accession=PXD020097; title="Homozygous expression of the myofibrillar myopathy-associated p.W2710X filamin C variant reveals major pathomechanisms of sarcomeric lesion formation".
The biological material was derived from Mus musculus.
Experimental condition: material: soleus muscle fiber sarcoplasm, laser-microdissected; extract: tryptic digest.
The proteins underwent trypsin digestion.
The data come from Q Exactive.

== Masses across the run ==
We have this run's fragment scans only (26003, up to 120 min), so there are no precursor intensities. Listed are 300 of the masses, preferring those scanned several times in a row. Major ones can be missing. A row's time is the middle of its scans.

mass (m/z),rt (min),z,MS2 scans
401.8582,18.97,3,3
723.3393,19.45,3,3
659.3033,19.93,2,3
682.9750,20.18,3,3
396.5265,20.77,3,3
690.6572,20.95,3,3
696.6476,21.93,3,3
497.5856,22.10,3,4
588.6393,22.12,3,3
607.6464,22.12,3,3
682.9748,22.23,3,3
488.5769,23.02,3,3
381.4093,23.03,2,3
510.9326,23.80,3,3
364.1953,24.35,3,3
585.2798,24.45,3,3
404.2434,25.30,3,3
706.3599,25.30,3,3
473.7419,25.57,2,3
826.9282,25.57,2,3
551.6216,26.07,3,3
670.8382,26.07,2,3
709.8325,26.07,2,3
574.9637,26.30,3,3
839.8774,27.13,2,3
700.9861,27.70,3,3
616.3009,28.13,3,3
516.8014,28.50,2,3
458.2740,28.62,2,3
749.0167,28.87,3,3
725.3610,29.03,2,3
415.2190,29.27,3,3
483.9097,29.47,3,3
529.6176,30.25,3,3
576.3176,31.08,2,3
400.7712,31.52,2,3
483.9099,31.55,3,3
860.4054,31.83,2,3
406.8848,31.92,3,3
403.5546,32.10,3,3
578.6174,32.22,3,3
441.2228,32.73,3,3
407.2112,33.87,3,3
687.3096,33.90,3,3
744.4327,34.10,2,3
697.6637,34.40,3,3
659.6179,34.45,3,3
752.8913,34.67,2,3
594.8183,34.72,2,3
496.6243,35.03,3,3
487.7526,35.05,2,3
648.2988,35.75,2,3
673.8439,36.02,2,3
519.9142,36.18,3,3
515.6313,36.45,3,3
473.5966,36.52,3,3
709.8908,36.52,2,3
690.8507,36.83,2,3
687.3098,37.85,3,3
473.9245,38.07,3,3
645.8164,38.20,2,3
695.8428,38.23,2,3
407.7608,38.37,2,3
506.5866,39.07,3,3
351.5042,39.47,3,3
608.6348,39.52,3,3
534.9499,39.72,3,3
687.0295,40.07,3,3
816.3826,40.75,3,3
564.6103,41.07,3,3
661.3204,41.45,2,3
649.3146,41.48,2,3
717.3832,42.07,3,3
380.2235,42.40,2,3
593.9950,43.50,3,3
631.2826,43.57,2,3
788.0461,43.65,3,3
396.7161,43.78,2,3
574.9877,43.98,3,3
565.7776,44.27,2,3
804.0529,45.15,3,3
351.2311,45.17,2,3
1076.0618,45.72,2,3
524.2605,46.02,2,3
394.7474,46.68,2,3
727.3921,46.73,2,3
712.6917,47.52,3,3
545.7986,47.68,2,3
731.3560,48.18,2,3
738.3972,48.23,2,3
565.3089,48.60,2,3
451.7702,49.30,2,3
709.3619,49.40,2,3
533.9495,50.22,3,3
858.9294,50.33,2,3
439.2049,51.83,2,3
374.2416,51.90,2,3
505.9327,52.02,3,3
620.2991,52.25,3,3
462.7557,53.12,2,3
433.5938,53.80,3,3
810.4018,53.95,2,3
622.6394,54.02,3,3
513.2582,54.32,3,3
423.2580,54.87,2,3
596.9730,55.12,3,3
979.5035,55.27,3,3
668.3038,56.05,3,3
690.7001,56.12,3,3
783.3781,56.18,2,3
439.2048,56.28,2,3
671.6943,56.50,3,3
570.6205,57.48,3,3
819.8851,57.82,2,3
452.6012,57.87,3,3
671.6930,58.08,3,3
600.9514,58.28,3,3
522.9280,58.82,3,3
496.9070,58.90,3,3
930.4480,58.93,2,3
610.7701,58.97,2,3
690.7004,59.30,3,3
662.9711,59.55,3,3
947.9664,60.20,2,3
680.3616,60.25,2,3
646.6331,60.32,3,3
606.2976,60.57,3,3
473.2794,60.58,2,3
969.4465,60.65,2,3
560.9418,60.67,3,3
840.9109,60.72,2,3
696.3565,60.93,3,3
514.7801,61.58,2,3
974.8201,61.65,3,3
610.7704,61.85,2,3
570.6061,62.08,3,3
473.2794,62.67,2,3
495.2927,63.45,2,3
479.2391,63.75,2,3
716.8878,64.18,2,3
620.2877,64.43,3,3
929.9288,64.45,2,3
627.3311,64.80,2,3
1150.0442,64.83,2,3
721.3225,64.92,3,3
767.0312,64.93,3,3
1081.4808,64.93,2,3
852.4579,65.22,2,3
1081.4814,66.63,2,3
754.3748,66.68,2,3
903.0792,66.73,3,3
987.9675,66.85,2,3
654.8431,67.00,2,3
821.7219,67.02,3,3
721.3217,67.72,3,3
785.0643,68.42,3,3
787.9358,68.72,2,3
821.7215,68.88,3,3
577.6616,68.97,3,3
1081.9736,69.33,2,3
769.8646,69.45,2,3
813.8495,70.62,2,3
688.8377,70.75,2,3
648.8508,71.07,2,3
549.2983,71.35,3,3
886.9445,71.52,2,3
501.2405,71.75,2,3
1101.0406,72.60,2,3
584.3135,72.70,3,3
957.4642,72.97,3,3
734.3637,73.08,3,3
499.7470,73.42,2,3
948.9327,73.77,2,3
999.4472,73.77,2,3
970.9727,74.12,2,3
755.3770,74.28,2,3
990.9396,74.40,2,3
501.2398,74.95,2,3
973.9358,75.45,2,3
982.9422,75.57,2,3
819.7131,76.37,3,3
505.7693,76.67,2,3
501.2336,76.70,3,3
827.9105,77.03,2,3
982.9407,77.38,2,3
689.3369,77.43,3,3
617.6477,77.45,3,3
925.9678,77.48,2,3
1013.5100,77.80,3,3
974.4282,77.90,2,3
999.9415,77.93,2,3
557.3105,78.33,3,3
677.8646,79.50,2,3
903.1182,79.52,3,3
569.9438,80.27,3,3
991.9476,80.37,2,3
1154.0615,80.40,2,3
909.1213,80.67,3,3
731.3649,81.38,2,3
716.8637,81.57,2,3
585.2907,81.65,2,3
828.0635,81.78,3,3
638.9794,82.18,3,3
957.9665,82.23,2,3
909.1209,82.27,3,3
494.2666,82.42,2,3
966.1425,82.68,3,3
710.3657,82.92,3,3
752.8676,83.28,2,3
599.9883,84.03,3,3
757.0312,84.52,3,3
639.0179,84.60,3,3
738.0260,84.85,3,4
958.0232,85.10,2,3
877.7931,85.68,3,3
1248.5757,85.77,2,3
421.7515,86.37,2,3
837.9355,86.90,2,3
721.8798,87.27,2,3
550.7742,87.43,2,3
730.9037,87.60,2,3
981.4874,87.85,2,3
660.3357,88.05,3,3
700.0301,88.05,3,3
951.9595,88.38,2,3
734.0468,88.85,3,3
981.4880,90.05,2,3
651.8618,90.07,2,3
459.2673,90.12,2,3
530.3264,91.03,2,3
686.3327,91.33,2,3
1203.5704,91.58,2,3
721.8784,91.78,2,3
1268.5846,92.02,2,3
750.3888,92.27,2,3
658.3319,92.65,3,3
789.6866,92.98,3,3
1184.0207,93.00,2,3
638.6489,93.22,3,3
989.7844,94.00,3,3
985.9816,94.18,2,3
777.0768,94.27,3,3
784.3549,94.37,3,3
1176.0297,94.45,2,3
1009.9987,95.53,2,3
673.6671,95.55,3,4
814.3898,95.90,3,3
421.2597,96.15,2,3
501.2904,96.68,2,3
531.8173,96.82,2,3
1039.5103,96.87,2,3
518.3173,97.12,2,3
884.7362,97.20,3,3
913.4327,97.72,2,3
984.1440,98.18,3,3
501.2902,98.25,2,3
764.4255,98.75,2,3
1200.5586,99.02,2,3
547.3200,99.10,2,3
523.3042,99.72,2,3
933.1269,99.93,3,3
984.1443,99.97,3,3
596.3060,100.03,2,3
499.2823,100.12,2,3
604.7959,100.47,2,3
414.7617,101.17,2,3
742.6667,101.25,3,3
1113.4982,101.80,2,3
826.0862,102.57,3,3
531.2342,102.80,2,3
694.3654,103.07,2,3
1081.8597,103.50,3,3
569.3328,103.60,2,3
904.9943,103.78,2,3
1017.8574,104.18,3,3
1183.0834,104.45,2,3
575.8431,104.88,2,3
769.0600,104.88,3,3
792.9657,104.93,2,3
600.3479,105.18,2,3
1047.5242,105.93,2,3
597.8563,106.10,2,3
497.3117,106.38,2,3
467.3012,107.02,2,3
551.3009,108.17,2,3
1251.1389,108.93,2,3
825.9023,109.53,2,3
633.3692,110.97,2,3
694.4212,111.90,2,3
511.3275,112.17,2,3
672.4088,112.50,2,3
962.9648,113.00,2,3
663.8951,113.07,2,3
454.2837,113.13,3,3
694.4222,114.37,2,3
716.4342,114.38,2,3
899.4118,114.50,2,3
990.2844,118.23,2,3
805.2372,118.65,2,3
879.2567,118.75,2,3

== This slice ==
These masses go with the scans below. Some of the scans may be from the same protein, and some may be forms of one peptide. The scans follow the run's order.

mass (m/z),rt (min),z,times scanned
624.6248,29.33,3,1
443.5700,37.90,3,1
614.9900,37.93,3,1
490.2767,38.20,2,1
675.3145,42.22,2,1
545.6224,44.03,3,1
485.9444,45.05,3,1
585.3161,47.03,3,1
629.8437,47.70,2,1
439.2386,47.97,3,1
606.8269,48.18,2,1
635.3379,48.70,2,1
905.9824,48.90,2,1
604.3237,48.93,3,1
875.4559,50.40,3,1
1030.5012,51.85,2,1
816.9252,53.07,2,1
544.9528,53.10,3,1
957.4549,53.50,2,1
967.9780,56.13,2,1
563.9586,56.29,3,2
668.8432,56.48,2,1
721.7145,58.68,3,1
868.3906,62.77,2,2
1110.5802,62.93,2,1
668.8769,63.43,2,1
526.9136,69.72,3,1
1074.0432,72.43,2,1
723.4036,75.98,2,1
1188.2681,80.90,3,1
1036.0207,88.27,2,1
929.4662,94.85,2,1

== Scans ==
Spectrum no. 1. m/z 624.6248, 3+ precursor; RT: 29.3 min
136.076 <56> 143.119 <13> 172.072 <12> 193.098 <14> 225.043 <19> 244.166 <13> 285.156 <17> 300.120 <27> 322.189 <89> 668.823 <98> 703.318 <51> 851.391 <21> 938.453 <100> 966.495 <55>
Top hit: IGYSDPSDVPDKH(cam)C(cam)PK
Confidence: less likely
Other candidates: IGYSDPSDVPDK(cam)HC(cam)PK (less likely)
The doubt is over which residue is modified.
Fragment ions (best match): 938.45 is y7; 668.82 is y11++; 136.08 is immonium Y; 300.12 is int. SDP; 851.39 is y14++; 143.12 is a2; 244.17 is y2

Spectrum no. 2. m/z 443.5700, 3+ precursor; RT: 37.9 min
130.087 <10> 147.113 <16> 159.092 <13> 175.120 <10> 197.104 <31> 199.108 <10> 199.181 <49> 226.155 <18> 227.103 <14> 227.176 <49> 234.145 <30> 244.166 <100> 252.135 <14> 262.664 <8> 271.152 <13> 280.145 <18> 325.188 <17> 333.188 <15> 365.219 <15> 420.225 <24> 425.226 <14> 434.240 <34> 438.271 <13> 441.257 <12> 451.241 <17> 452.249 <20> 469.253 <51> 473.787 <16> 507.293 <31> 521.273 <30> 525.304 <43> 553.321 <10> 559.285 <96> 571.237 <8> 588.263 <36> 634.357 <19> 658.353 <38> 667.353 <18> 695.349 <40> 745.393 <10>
Top hit: (cam)-GRPTPEITWSK
Confidence: more likely than not
Fragment ions: 469.25 is b4; 695.35 is b6; 234.15 is y2; 521.27 is y4; 420.23 is y3; 634.36 is y5; 667.35 is a6; 451.24 is b4-H2O; 147.11 is y1; 252.14 is y4-H2O++; 271.15 is b2; 159.09 is immonium W; 441.26 is a4; 130.09 is y1-NH3; 745.39 is y6-H2O

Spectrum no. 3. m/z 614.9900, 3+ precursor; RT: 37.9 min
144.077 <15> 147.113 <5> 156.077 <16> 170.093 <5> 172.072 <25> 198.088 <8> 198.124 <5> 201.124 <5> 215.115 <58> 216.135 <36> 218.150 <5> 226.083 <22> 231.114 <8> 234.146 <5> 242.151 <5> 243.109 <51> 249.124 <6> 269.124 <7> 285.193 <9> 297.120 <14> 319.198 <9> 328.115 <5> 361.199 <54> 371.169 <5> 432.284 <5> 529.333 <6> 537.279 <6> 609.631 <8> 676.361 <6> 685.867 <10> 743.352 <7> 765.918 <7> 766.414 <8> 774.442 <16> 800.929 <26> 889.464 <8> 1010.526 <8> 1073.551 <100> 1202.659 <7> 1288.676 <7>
Top hit: (cam)-NAAGAISKPSDSTGPITAK
Confidence: more likely than not
Fragment ions: 1073.55 is y11; 215.12 is a2; 243.11 is b2; 216.14 is int. SK; 800.93 is y17++; 172.07 is b1; 226.08 is b2-NH3; 774.44 is y8; 144.08 is a1; 297.12 is b3-NH3; 319.20 is y3; 889.46 is y9; 1288.68 is y13; 537.28 is y11++; 529.33 is y5; 147.11 is y1; 201.12 is y2-NH3; 218.15 is y2; 371.17 is b4; 242.15 is int. GAI; 198.12 is int. SK-H2O; 432.28 is y4

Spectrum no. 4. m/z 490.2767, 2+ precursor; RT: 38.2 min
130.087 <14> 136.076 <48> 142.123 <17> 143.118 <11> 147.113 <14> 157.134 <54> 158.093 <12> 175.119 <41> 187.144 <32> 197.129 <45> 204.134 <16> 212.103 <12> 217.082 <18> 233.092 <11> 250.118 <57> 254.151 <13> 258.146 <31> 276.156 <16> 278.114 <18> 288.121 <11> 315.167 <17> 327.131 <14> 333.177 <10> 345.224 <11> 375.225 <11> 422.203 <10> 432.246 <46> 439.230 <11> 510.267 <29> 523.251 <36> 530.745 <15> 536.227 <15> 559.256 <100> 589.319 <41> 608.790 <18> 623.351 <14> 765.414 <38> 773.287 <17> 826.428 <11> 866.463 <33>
Top hit: LTGYIVE(cam)K
Confidence: less likely
Other candidates: ITGYLVE(cam)K (less likely); ITGYIVE(cam)K (less likely); ITNYIVEK (less likely)
Fragment ions (best match): 136.08 is immonium Y; 432.25 is y3; 197.13 is b2-H2O; 765.41 is y6; 866.46 is y7; 187.14 is a2; 315.17 is y2-H2O; 130.09 is y1-NH3; 147.11 is y1; 254.15 is b3-H2O; 333.18 is y2

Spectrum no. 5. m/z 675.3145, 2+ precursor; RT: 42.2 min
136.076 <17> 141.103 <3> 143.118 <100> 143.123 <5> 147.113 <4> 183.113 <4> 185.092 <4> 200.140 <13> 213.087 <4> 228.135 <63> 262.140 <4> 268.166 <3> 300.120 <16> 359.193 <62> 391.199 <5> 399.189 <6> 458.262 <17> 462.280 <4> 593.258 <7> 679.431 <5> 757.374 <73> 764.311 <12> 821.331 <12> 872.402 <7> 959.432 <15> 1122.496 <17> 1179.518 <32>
Top hit: (cam)-IGYSDPSDVPDK
Confidence: highly likely
Fragment ions: 143.12 is a1; 757.37 is y7; 228.14 is b2; 359.19 is y3; 1179.52 is y11; 1122.50 is y10; 458.26 is y4; 136.08 is immonium Y; 300.12 is int. SDP; 959.43 is y9; 200.14 is a2; 593.26 is b5; 872.40 is y8; 399.19 is int. PSDV; 391.20 is b3; 213.09 is int. DP; 147.11 is y1; 185.09 is int. PS; 262.14 is y2

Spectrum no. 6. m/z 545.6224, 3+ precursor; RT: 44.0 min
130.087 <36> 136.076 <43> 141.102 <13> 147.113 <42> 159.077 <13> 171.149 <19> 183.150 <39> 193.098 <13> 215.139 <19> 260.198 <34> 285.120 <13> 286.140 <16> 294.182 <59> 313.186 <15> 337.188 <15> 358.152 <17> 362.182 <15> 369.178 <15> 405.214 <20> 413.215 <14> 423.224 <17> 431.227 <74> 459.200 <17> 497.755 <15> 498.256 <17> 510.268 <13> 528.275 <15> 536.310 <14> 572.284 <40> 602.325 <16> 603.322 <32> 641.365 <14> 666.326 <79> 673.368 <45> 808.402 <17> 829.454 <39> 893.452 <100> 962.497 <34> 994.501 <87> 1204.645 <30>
Top hit: KTGGSPITGYHIEFK
Confidence: almost certain
Fragment ions: 893.45 is y7; 994.50 is y8; 431.23 is b5; 294.18 is y2; 673.37 is y5; 136.08 is immonium Y; 147.11 is y1; 130.09 is y1-NH3; 962.50 is b10; 1204.65 is y10; 405.21 is y3-H2O; 215.14 is int. IT; 358.15 is int. GYH; 459.20 is int. TGYH; 423.22 is y3; 498.26 is y8++ 13C; 497.76 is y8++; 528.28 is b6; 337.19 is y5++; 413.22 is b5-H2O; 641.37 is b7; 536.31 is y4; 510.27 is b6-H2O; 159.08 is int. TG

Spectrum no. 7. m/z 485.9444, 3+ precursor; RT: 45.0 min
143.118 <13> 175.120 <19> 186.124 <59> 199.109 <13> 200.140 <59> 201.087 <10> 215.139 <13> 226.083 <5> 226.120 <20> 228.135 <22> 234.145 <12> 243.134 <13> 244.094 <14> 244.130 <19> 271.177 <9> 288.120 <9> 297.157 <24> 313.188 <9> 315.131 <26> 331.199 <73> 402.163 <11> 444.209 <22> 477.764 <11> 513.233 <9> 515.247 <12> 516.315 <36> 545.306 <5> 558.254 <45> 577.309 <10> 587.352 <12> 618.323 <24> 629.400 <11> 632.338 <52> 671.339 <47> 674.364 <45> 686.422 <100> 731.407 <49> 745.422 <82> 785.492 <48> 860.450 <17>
Top hit: (cam)-VSAENIVGIGKPSK
Confidence: more likely than not
Fragment ions: 686.42 is y7; 331.20 is y3; 200.14 is int. NI-CO; 186.12 is int. GK; 785.49 is y8; 671.34 is b6; 558.25 is b5; 516.32 is y5; 315.13 is int. AEN; 297.16 is b3-H2O; 444.21 is b4; 228.14 is int. NI; 226.12 is b2-H2O; 244.13 is b2; 244.09 is int. EN; 234.15 is y2; 402.16 is int. SAEN; 629.40 is y6; 201.09 is int. AE; 313.19 is y3-H2O; 288.12 is int. SAE; 226.08 is int. EN-H2O

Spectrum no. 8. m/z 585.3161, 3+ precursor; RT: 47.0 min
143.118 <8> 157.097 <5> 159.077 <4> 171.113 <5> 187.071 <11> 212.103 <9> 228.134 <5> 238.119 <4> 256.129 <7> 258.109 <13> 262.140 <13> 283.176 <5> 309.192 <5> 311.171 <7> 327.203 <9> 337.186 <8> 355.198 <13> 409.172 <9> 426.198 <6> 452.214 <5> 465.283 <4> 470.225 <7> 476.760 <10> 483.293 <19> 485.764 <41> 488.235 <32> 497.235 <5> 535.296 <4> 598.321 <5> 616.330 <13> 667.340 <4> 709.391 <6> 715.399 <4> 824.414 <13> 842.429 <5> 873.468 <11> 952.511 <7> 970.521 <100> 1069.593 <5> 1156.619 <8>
Top hit: VGLGEAASVPGTVKPEDK
Confidence: almost certain
Fragment ions: 970.52 is y9; 485.76 is y9++; 488.24 is y4; 483.29 is int. PGTVK; 616.33 is y5; 262.14 is y2; 258.11 is int. GEA; 355.20 is int. KPE; 873.47 is y8; 187.07 is int. GE; 476.76 is y9-H2O++; 327.20 is b4; 1156.62 is y11; 143.12 is int. GL-CO; 337.19 is int. KPE-H2O; 256.13 is int. PGT; 952.51 is y9-H2O; 470.23 is y4-H2O; 171.11 is int. GL; 157.10 is b2; 598.32 is b7; 1069.59 is y10; 228.13 is int. GLG; 309.19 is b4-H2O; 667.34 is b8-H2O; 159.08 is int. AS; 238.12 is int. PGT-H2O; 535.30 is y10++; 715.40 is y6

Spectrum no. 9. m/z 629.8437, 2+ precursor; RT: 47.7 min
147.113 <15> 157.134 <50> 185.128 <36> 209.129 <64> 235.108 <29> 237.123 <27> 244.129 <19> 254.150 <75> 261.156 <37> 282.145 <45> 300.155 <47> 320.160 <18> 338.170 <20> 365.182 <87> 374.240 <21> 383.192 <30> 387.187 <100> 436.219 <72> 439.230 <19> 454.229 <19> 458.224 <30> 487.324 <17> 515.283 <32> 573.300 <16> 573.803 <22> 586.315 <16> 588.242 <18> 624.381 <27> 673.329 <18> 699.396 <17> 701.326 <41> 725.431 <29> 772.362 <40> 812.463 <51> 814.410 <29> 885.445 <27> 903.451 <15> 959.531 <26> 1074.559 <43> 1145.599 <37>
Top hit: IADFSTHLINK
Confidence: almost certain
Fragment ions: 812.46 is y7; 157.13 is a2; 300.16 is b3; 282.15 is b3-H2O; 1074.56 is y9; 772.36 is b7; 261.16 is y2; 1145.60 is y10; 185.13 is b2; 725.43 is y6; 235.11 is int. FS; 885.45 is b8; 624.38 is y5; 959.53 is y8; 573.80 is y10++ 13C; 374.24 is y3; 244.13 is y2-NH3; 439.23 is int. STHL; 487.32 is y4; 573.30 is y10++; 147.11 is y1

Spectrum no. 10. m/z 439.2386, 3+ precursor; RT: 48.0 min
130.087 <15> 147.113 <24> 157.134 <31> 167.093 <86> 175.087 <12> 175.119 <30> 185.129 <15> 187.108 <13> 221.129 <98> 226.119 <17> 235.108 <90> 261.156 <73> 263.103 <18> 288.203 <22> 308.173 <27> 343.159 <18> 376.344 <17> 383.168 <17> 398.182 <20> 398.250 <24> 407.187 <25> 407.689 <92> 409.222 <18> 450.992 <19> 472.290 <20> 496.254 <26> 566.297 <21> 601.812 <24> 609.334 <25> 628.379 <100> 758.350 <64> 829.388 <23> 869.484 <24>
Compared with scan 9, this peptide measures about 57.02 Da heavier. The peaks in common include scan 9's b2, y1 and y2. Shifted by that mass, divided by the ion's charge: that scan's b7 to 829.39, y7 to 869.48, y10++ to 601.81.
Top hit: IADFSTH(cam)LINK
Confidence: more likely than not
Fragment ions: 261.16 is y2; 157.13 is a2; 496.25 is int. STH(cam)L; 147.11 is y1; 601.81 is y10++; 869.48 is y7; 829.39 is b7; 566.30 is y9++; 409.22 is int. TH(cam)L; 383.17 is int. STH(cam); 130.09 is y1-NH3; 185.13 is b2

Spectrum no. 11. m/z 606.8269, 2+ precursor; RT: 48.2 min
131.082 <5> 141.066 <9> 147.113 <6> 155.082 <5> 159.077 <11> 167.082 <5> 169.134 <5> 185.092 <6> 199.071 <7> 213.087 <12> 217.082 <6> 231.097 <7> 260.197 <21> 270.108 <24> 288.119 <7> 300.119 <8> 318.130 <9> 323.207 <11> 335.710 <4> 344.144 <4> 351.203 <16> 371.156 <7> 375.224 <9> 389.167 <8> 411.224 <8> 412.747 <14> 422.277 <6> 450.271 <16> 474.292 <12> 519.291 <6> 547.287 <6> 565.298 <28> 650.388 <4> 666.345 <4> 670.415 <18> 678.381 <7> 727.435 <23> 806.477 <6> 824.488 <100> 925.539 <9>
Top hit: ASETPGPVVDLK
Confidence: almost certain
Fragment ions: 824.49 is y8; 565.30 is int. PGPVVD; 270.11 is b3-H2O; 727.44 is y7; 260.20 is y2; 670.42 is y6; 351.20 is int. PGPV; 450.27 is int. PGPVV; 412.75 is y8++; 213.09 is int. ET-H2O; 474.29 is y4; 159.08 is b2; 141.07 is b2-H2O; 375.22 is y3; 318.13 is int. SET; 925.54 is y9; 411.22 is int. PVVD; 389.17 is b4; 300.12 is int. SET-H2O; 231.10 is int. ET; 199.07 is int. SE-H2O; 288.12 is b3; 371.16 is b4-H2O; 806.48 is y8-H2O; 217.08 is int. SE; 147.11 is y1; 155.08 is int. PG; 131.08 is a2; 335.71 is y6++

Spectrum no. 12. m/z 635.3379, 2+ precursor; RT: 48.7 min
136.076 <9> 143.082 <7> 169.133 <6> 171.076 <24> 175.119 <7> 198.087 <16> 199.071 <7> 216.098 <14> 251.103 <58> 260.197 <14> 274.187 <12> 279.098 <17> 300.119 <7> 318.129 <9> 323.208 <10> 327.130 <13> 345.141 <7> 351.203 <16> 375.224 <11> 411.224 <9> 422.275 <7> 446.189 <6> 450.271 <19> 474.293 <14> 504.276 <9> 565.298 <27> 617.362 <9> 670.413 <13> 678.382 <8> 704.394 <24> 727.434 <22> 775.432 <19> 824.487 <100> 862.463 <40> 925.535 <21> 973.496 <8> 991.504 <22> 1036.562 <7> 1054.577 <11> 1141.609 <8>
Against scan 11, this peptide measures about 57.02 Da heavier. The peaks in common include scan 11's y2, y3, y4, y6, y7, y8 and y9. Moved by the same mass: that scan's b2 to 216.10, b3 to 345.14, b4 to 446.19.
Top hit: (cam)-ASETPGPVVDLK
Confidence: highly likely
Fragment ions: 824.49 is y8; 565.30 is int. PGPVVD; 727.43 is y7; 925.54 is y9; 450.27 is int. PGPVV; 198.09 is b2-H2O; 351.20 is int. PGPV; 216.10 is b2; 260.20 is y2; 474.29 is y4; 327.13 is b3-H2O; 670.41 is y6; 375.22 is y3; 1054.58 is y10; 411.22 is int. PVVD; 318.13 is int. SET; 1141.61 is y11; 1036.56 is y10-H2O; 345.14 is b3; 300.12 is int. SET-H2O; 446.19 is b4

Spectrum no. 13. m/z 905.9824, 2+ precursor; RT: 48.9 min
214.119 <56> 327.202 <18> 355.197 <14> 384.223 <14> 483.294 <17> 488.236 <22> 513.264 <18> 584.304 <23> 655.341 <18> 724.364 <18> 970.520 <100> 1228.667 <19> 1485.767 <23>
Top hit: (cam)-VGLGEAASVPGTVKPEDK
Confidence: about even
Fragment ions: 970.52 is y9; 214.12 is b2; 584.30 is b6; 488.24 is y4; 327.20 is b3; 513.26 is b5; 724.36 is b8-H2O; 655.34 is b7; 483.29 is int. PGTVK; 355.20 is int. KPE; 384.22 is b4

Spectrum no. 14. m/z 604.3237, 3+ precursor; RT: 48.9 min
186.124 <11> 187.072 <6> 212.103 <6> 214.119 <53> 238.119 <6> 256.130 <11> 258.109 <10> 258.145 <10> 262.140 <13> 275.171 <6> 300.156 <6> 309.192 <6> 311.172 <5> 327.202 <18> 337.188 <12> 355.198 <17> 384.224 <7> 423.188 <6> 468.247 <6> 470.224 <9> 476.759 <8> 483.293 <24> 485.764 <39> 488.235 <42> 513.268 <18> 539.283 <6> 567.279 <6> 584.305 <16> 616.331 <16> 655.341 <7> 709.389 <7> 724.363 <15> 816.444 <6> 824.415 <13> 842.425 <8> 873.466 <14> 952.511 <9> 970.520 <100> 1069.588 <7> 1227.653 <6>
Against scan 8, this peptide measures about 57.02 Da heavier. The peaks in common include scan 8's y2, y4, y5, y8, y9, y9++ and y10. Moved by the same mass: that scan's b2 to 214.12, b4 to 384.22, b7 to 655.34.
Top hit: (cam)-VGLGEAASVPGTVKPEDK
Confidence: more likely than not
Fragment ions: 970.52 is y9; 214.12 is b2; 488.24 is y4; 485.76 is y9++; 483.29 is int. PGTVK; 513.27 is b5; 327.20 is b3; 355.20 is int. KPE; 584.31 is b6; 616.33 is y5; 724.36 is b8-H2O; 873.47 is y8; 262.14 is y2; 824.42 is b17-NH3++; 337.19 is int. KPE-H2O; 256.13 is int. PGT; 186.12 is a2; 258.11 is int. GEA; 258.15 is int. ASV; 470.22 is y4-H2O; 952.51 is y9-H2O; 476.76 is y9-H2O++; 655.34 is b7; 384.22 is b4; 1069.59 is y10; 300.16 is y5-NH3++; 187.07 is int. GE; 238.12 is int. PGT-H2O; 816.44 is y7; 309.19 is b3-H2O; 1227.65 is y12

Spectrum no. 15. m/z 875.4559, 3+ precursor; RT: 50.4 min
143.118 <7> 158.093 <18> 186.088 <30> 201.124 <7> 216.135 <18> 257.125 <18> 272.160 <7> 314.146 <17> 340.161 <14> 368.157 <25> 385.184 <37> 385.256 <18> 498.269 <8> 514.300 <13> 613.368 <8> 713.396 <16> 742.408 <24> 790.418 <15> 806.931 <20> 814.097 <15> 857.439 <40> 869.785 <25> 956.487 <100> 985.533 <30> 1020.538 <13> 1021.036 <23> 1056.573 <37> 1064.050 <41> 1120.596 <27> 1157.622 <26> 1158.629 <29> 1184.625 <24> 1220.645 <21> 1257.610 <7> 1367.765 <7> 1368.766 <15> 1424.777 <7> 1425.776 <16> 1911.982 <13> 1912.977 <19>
Top hit: NAAGAISKPSDSTGPITAKDEVELPR
Confidence: almost certain
Fragment ions: 956.49 is y18++; 1064.05 is y20++; 857.44 is y7; 1056.57 is y9; 385.18 is b5; 985.53 is y8; 186.09 is b2; 1158.63 is y10 13C; 1120.60 is y21++; 1157.62 is y10; 869.79 is prec-NH3+++; 368.16 is b5-NH3; 1184.63 is y23++; 742.41 is y6; 1021.04 is y19++ 13C; 806.93 is y15++; 1912.98 is y18 13C; 216.14 is int. SK; 257.13 is b3; 158.09 is a2; 385.26 is y3; 314.15 is b4; 713.40 is b8; 514.30 is y4; 1911.98 is y18; 1020.54 is y19++; 498.27 is b6; 613.37 is y5; 1257.61 is b14; 1367.77 is y12; 201.12 is int. IS; 272.16 is int. AIS; 1424.78 is y13

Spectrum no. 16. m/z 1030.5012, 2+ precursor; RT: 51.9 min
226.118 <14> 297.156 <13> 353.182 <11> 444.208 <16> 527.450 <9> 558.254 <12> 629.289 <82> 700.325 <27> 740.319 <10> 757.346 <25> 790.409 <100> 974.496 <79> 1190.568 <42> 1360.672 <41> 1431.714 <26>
Top hit: (cam)-VSAENAAGLSEPSPPSAYQK
Confidence: about even
Fragment ions: 790.41 is y7; 629.29 is b6; 974.50 is y9; 1190.57 is y11; 1360.67 is y13; 700.33 is b7; 1431.71 is y14; 757.35 is b8; 444.21 is b4; 226.12 is b2-H2O; 297.16 is b3-H2O; 558.25 is b5; 353.18 is int. PPSA; 740.32 is b8-NH3

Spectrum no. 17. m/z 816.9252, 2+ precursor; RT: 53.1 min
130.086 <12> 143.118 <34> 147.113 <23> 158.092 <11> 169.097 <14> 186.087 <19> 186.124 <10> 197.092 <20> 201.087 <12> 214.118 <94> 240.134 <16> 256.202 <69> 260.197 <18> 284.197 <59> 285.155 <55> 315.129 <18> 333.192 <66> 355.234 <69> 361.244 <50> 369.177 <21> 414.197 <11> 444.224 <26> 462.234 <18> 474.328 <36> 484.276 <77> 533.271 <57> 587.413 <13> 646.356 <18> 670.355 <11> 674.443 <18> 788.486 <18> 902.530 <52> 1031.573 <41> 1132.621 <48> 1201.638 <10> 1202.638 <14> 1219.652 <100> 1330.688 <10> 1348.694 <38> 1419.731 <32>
Top hit: VNAESTENNSLLTIK
Confidence: almost certain
Fragment ions: 1219.65 is y11; 214.12 is b2; 285.16 is b3; 902.53 is y8; 361.24 is y3; 1132.62 is y10; 1031.57 is y9; 1348.69 is y12; 474.33 is y4; 1419.73 is y13; 147.11 is y1; 197.09 is b2-NH3; 186.09 is int. NA; 674.44 is y6; 260.20 is y2; 315.13 is int. NAE; 788.49 is y7; 1202.64 is y11-H2O 13C; 587.41 is y5; 130.09 is y1-NH3; 201.09 is int. AE; 414.20 is b4; 158.09 is int. NA-CO; 1330.69 is y12-H2O; 1201.64 is y11-H2O; 186.12 is a2

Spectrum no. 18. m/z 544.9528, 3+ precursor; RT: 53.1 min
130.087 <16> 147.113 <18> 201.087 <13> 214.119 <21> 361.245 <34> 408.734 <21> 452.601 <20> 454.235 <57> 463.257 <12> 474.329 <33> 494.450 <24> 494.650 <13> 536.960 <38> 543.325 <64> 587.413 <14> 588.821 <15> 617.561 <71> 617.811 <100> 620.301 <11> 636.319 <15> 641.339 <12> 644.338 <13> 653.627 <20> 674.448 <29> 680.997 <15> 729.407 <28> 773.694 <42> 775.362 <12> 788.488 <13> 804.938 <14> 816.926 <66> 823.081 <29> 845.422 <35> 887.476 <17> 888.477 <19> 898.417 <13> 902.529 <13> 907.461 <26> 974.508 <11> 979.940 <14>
The same neutral mass as scan 17, at another charge and at about the same time. Recurring here: scan 17's b2, y1, y3, y4, y5, y6, y7 and y8.
Top hit: VNAESTENNSLLTIK
Confidence: almost certain
Fragment ions: 816.93 is prec++; 361.25 is y3; 474.33 is y4; 674.45 is y6; 214.12 is b2; 147.11 is y1; 130.09 is y1-NH3; 587.41 is y5; 788.49 is y7; 902.53 is y8

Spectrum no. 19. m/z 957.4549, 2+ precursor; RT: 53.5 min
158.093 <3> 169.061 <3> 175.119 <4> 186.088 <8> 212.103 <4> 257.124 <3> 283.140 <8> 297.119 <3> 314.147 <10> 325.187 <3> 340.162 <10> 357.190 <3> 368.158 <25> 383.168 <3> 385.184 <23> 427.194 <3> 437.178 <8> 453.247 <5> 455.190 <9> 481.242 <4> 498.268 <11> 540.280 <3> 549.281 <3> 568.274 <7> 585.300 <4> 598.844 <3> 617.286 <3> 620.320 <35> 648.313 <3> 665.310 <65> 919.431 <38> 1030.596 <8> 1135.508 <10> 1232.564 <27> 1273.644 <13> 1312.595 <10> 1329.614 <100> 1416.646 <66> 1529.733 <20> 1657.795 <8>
Top hit: NAAGAISPPSEPSDAITC(cam)R
Confidence: almost certain
Fragment ions: 1329.61 is y12; 1416.65 is y13; 665.31 is y12++; 919.43 is y8; 620.32 is y5; 1232.56 is y11; 368.16 is b5-NH3; 385.18 is b5; 1529.73 is y14; 498.27 is b6; 1312.60 is y12-NH3; 314.15 is b4; 1135.51 is y10; 186.09 is b2; 1657.80 is y16; 568.27 is b7-NH3; 585.30 is b7; 175.12 is y1; 481.24 is b6-NH3; 357.19 is a5; 297.12 is b4-NH3; 549.28 is y4; 257.12 is b3; 169.06 is b2-NH3; 158.09 is a2

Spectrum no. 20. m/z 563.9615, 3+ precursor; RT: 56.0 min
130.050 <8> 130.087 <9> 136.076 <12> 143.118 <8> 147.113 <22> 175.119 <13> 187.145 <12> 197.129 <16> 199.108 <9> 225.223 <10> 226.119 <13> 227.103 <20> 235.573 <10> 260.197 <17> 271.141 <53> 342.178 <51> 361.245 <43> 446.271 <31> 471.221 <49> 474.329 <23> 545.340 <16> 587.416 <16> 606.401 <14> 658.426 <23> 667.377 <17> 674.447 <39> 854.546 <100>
Compared with scan 18, the neutral mass is about 57.03 Da heavier. The peaks in common include that scan's y1, y3, y4, y5 and y6. Shifted by that mass: that scan's b2 to 271.14.
Top hit: (cam)-VNAESTENNSLLTIK
Confidence: more likely than not
Fragment ions: 271.14 is b2; 342.18 is b3; 471.22 is b4; 361.25 is y3; 674.45 is y6; 474.33 is y4; 147.11 is y1; 260.20 is y2; 587.42 is y5; 130.09 is y1-NH3

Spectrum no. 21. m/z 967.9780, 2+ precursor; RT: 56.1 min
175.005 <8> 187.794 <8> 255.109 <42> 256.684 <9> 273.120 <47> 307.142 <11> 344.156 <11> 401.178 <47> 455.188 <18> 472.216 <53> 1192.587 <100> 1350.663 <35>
Top hit: (cam)-NTAGAISAPSESTGTIIC(cam)K
Confidence: about even
Fragment ions: 1192.59 is y11; 472.22 is b5; 401.18 is b4; 273.12 is b2; 255.11 is b2-H2O; 1350.66 is y13; 455.19 is b5-NH3; 344.16 is b3; 307.14 is y2

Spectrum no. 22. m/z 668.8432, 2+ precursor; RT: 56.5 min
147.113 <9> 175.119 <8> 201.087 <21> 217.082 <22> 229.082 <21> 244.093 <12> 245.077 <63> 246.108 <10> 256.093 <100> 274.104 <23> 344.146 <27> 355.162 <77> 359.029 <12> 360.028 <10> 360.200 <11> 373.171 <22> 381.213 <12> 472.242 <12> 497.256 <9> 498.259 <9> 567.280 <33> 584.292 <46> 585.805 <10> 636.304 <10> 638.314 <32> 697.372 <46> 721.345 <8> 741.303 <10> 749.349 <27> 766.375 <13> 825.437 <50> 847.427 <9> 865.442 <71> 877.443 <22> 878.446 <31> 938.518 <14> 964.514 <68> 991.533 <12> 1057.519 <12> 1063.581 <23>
Top hit: (cam)-DTVVVQAGESFK
Confidence: more likely than not
Other candidates: D(cam)TVVVQAGESFK (less likely)
The doubt is over which residue is modified.
Fragment ions (best match): 256.09 is b2-H2O; 355.16 is b3-H2O; 865.44 is y8; 964.51 is y9; 567.28 is y5; 638.31 is y6; 749.35 is y7-NH3; 274.10 is b2; 1063.58 is y10; 373.17 is b3; 217.08 is int. ES; 766.38 is y7; 472.24 is b4; 381.21 is y3; 246.11 is a2; 847.43 is y8-H2O; 147.11 is y1

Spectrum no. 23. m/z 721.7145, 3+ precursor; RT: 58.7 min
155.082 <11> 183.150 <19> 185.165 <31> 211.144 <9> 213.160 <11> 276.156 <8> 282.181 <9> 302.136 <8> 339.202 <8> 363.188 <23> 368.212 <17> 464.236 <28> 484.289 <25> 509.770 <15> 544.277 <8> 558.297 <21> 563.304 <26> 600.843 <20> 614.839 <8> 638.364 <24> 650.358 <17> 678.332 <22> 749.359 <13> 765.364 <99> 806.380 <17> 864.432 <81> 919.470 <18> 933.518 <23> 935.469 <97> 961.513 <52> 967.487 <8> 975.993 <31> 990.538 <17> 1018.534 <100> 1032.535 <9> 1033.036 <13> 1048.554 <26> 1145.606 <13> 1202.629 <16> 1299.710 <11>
Top hit: VLDRPGPPEGPLAVSDVTSEK
Confidence: almost certain
Fragment ions: 1018.53 is b10; 765.36 is y7; 935.47 is y9; 864.43 is y8; 961.51 is b9; 975.99 is y19++; 185.17 is a2; 464.24 is y4; 1048.55 is y10; 563.30 is y5; 484.29 is b4; 638.36 is b6; 933.52 is a9; 363.19 is y3; 678.33 is y6; 558.30 is b11++; 183.15 is int. PL-CO; 368.21 is b7++; 650.36 is b13++; 990.54 is a10; 1202.63 is y12; 509.77 is b10++; 1033.04 is y20++ 13C; 1145.61 is y11; 1299.71 is b13; 213.16 is b2; 155.08 is int. PG; 211.14 is int. PL; 282.18 is int. PLA; 1032.54 is y20++; 967.49 is y19-NH3++; 302.14 is int. VSD; 614.84 is b12++; 276.16 is y2; 339.20 is int. GPLA

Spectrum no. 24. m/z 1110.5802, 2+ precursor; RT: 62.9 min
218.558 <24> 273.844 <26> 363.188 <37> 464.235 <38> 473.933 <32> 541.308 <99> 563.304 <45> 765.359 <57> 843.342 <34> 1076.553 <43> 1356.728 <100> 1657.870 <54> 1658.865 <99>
Top hit: (cam)-VLDRPGPPEGPLAVSDVTSEK
Confidence: less likely
Fragment ions: 1356.73 is b13; 541.31 is b4; 1658.87 is b16 13C; 765.36 is y7; 1657.87 is b16; 563.30 is y5; 464.24 is y4; 363.19 is y3

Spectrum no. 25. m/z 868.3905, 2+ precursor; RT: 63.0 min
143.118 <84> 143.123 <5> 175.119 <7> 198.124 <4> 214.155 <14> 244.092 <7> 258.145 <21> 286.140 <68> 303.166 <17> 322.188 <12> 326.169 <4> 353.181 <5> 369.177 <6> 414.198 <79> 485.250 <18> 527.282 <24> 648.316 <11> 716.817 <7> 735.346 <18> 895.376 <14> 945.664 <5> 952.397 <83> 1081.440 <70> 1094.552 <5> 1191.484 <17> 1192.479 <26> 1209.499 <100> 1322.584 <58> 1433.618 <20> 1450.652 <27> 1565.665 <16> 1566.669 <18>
Top hit: (cam)-IDQLQEGC(cam)SYYFR
Confidence: highly likely
Fragment ions: 1209.50 is y9; 143.12 is a1; 952.40 is y7; 414.20 is b3; 1081.44 is y8; 286.14 is b2; 1322.58 is y10; 1450.65 is y11; 1192.48 is y9-NH3; 527.28 is b4; 258.15 is a2; 1433.62 is y11-NH3; 1566.67 is y12 13C; 735.35 is y5; 485.25 is y3; 1191.48 is y9-H2O; 1565.67 is y12; 895.38 is y6; 322.19 is y2; 648.32 is y4; 175.12 is y1; 716.82 is y11-H2O++; 244.09 is int. DQ

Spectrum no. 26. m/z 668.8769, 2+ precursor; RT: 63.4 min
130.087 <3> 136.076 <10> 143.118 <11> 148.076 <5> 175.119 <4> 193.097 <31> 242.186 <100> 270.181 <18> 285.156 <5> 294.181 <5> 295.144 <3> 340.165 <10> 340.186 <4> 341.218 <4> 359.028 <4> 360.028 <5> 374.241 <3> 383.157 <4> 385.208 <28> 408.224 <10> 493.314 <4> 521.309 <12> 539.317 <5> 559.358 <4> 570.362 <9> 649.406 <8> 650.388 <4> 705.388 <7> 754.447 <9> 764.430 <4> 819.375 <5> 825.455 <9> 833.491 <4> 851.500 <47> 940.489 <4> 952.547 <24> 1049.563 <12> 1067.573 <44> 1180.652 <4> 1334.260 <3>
Top hit: (cam)-VLDTPSPPVNLK
Confidence: highly likely
Fragment ions: 242.19 is a2; 851.50 is y8; 1067.57 is y10; 385.21 is b3; 952.55 is y9; 270.18 is b2; 1049.56 is y10-H2O; 521.31 is int. PPVNL; 408.22 is int. PPVN; 570.36 is y5; 754.45 is y7; 294.18 is int. PPV; 1180.65 is y11; 833.49 is y8-H2O; 650.39 is y6-NH3; 130.09 is y1-NH3; 374.24 is y3

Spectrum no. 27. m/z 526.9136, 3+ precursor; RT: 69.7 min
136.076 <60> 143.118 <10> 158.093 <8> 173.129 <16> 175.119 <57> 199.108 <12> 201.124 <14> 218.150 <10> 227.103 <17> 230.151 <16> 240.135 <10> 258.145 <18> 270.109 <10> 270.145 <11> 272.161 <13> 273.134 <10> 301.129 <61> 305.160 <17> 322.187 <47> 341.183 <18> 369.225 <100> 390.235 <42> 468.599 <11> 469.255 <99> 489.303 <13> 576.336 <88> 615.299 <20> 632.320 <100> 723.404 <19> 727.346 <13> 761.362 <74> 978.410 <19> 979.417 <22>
Top hit: VTGLTEGC(cam)EYFFR
Confidence: almost certain
Fragment ions: 632.32 is y4; 469.26 is y3; 761.36 is y5; 136.08 is immonium Y; 175.12 is y1; 322.19 is y2; 979.42 is y7 13C; 978.41 is y7; 258.15 is b3; 305.16 is y2-NH3; 173.13 is a2; 230.15 is a3; 201.12 is b2; 272.16 is int. TGL; 240.14 is b3-H2O; 158.09 is y1-NH3

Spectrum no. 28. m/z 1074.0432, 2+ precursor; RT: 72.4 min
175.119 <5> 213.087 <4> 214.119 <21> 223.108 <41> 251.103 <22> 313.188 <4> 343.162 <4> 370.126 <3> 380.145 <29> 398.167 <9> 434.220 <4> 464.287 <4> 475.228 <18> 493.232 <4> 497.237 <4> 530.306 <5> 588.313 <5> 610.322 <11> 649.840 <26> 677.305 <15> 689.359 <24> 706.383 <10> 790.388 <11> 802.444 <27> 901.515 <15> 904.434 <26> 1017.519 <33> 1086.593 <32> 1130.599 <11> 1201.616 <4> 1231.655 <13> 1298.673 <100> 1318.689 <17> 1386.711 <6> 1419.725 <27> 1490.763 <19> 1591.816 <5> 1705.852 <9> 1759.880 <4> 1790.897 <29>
Top hit: VNVENTATSTILNINEC(cam)VR
Confidence: almost certain
Fragment ions: 1017.52 is y8; 1419.73 is y12; 904.43 is y7; 214.12 is b2; 1490.76 is y13; 1318.69 is y11; 677.31 is y5; 1231.66 is y10; 1130.60 is y9; 790.39 is y6; 1705.85 is y15; 1591.82 is y14; 175.12 is y1; 313.19 is b3; 343.16 is int. NVE; 434.22 is y3

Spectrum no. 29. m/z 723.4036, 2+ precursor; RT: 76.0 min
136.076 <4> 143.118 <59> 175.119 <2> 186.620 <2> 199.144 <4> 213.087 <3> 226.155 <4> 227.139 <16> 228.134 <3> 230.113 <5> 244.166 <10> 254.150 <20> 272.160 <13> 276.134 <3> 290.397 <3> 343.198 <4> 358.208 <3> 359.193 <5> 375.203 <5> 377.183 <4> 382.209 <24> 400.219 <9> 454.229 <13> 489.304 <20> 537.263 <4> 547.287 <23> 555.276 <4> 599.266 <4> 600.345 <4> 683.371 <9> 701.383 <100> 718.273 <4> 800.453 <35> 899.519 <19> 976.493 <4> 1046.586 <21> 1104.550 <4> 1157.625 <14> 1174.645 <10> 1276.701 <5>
Top hit: (cam)-ITQFVVPDLQTK
Confidence: more likely than not
Fragment ions: 701.38 is y6; 143.12 is a1; 800.45 is y7; 382.21 is b3-H2O; 547.29 is b4; 1046.59 is y9; 489.30 is y4; 254.15 is b2-H2O; 899.52 is y8; 1157.63 is y10-NH3; 454.23 is int. PDLQ; 272.16 is b2; 1174.65 is y10; 244.17 is a2; 683.37 is y6-H2O; 400.22 is b3; 230.11 is int. TQ; 375.20 is int. QFV; 359.19 is y3-NH3; 343.20 is int. LQT; 199.14 is int. VV; 555.28 is int. PDLQT; 377.18 is int. TQF; 358.21 is y3-H2O; 213.09 is int. PD; 276.13 is int. QF

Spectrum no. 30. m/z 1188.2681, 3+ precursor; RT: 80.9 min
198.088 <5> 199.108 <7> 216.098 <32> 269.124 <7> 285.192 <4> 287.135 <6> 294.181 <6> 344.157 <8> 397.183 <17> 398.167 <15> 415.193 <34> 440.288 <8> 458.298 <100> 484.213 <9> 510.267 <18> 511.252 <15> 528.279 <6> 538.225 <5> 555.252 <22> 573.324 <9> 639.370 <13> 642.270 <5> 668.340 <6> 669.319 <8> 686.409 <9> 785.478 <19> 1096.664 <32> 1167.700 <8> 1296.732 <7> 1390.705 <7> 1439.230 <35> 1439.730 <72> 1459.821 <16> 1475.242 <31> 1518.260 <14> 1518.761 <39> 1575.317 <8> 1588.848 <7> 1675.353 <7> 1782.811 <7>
Top hit: NTAGAISAPSESTGTIIC(cam)KDEYEAPTIVLDPTIK
Confidence: highly likely
Fragment ions: 458.30 is y4; 1439.73 is y26++ 13C; 1518.76 is y28++ 13C; 1439.23 is y26++; 415.19 is b5; 1096.66 is y10; 216.10 is b2; 785.48 is y7; 510.27 is b6-H2O; 397.18 is b5-H2O; 398.17 is b5-NH3; 511.25 is b6-NH3; 1518.26 is y28++; 639.37 is int. PTIVLD; 686.41 is y6; 573.32 is y5; 1167.70 is y11; 344.16 is b4; 669.32 is b8-NH3; 440.29 is y4-H2O; 1296.73 is y12; 1588.85 is y14; 269.12 is b3-H2O; 1390.71 is y25++; 199.11 is int. PT; 287.14 is b3; 528.28 is b6; 668.34 is b8-H2O; 198.09 is b2-H2O

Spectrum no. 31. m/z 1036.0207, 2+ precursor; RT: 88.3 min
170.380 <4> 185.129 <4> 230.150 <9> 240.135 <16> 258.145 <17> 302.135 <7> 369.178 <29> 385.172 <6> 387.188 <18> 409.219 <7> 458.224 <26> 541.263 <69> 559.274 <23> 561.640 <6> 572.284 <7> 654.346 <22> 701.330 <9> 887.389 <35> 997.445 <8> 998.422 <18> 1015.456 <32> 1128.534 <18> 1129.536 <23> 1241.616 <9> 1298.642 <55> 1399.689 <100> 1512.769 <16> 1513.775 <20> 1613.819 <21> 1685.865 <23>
Top hit: (cam)-VTEATITGLIQGEEYSFR
Confidence: more likely than not
Fragment ions: 1399.69 is y12; 541.26 is b5-H2O; 1298.64 is y11; 887.39 is y7; 1015.46 is y8; 369.18 is b3-H2O; 458.22 is b4; 1129.54 is y9 13C; 559.27 is b5; 654.35 is b6-H2O; 1613.82 is y14; 1513.78 is y13 13C; 1128.53 is y9; 998.42 is y8-NH3; 387.19 is b3; 258.15 is b2; 240.14 is b2-H2O; 1512.77 is y13; 701.33 is y5; 230.15 is a2; 1241.62 is y10; 997.45 is y8-H2O; 302.14 is int. TEA; 572.28 is y4; 409.22 is y3

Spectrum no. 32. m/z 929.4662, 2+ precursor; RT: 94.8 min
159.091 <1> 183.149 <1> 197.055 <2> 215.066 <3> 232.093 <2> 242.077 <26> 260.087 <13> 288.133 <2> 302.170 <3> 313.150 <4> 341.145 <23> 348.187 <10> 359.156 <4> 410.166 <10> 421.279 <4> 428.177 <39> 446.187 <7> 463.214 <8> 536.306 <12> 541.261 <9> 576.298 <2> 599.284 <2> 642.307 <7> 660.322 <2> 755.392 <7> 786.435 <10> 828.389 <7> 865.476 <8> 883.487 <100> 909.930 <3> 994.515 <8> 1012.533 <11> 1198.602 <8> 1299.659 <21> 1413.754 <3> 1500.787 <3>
Top hit: (cam)-DSVSITWEPPLLDGGSK
Confidence: more likely than not
Fragment ions: 883.49 is y9; 428.18 is b4-H2O; 242.08 is b2-H2O; 341.15 is b3-H2O; 1299.66 is y12; 260.09 is b2; 536.31 is int. PPLLD; 1012.53 is y10; 348.19 is y4; 786.44 is y8; 541.26 is b5-H2O; 994.52 is y10-H2O; 463.21 is y5; 1198.60 is y11; 865.48 is y9-H2O; 642.31 is b6-H2O; 828.39 is b7-H2O; 446.19 is b4; 359.16 is b3; 421.28 is int. PPLL; 302.17 is int. SIT; 288.13 is int. TW; 660.32 is b6; 576.30 is y6; 232.09 is a2; 159.09 is immonium W

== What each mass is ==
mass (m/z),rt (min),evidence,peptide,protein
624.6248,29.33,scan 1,IGYSDPSDVPDKH(cam)C(cam)PK (only a guess),"Ttn, if the peptide is right"
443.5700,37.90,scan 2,(cam)-GRPTPEITWSK (uncertain),"Ttn, if the peptide is right"
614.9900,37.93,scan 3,(cam)-NAAGAISKPSDSTGPITAK (uncertain),"Ttn, if the peptide is right"
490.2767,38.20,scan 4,LTGYIVE(cam)K (only a guess),"Ttn, if the peptide is right"
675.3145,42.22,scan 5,(cam)-IGYSDPSDVPDK,Ttn
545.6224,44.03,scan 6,KTGGSPITGYHIEFK,Ttn
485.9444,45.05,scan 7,(cam)-VSAENIVGIGKPSK (uncertain),"Ttn, if the peptide is right"
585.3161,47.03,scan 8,VGLGEAASVPGTVKPEDK,Ttn
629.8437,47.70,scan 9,IADFSTHLINK,Ttn
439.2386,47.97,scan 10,IADFSTH(cam)LINK (uncertain),"Ttn, if the peptide is right"
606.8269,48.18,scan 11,ASETPGPVVDLK,Ttn
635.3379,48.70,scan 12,(cam)-ASETPGPVVDLK,Ttn
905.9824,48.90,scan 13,(cam)-VGLGEAASVPGTVKPEDK (only a guess),"Ttn, if the peptide is right"
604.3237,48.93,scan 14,(cam)-VGLGEAASVPGTVKPEDK (uncertain),"Ttn, if the peptide is right"
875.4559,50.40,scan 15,NAAGAISKPSDSTGPITAKDEVELPR,Ttn
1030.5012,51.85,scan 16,(cam)-VSAENAAGLSEPSPPSAYQK (only a guess),"Ttn, if the peptide is right"
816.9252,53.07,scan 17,VNAESTENNSLLTIK,Ttn
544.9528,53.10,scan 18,VNAESTENNSLLTIK,Ttn
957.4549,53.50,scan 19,NAAGAISPPSEPSDAITC(cam)R,Ttn
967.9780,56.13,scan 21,(cam)-NTAGAISAPSESTGTIIC(cam)K (only a guess),"Ttn, if the peptide is right"
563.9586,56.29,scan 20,(cam)-VNAESTENNSLLTIK (uncertain),"Ttn, if the peptide is right"
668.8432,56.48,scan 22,(cam)-DTVVVQAGESFK (uncertain),"Ttn, if the peptide is right"
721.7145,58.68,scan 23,VLDRPGPPEGPLAVSDVTSEK,Ttn
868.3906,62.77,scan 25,(cam)-IDQLQEGC(cam)SYYFR,Ttn
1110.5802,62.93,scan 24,(cam)-VLDRPGPPEGPLAVSDVTSEK (only a guess),"Ttn, if the peptide is right"
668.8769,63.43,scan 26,(cam)-VLDTPSPPVNLK,Ttn
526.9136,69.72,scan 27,VTGLTEGC(cam)EYFFR,Ttn
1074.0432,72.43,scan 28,VNVENTATSTILNINEC(cam)VR,Ttn
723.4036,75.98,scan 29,(cam)-ITQFVVPDLQTK (uncertain),"Ttn, if the peptide is right"
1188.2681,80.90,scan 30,NTAGAISAPSESTGTIIC(cam)KDEYEAPTIVLDPTIK,Ttn
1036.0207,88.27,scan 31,(cam)-VTEATITGLIQGEEYSFR (uncertain),"Ttn, if the peptide is right"
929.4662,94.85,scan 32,(cam)-DSVSITWEPPLLDGGSK (uncertain),"Ttn, if the peptide is right"

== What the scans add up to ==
- Scans 5, 6, 8, 9, 11, 12, 15, 17, 18, 19, 23, 25, 26, 27, 28 and 30: 14 peptides of Titin (Ttn, A2ASS6). These scans cover residues 21459-21470, 21669-21680, 21990-22004, 22141-22174, 22717-22729, 22901-22919, 23224-23242, 23301-23311, 23340-23360, 23983-23997, 24819-24830, 24883-24895, 25388-25413 and 25790-25807 of its 35213 residues. Scans 1, 2, 3, 4, 7, 10, 13, 14, 16, 20, 21, 22, 24, 29, 31 and 32 may belong here too.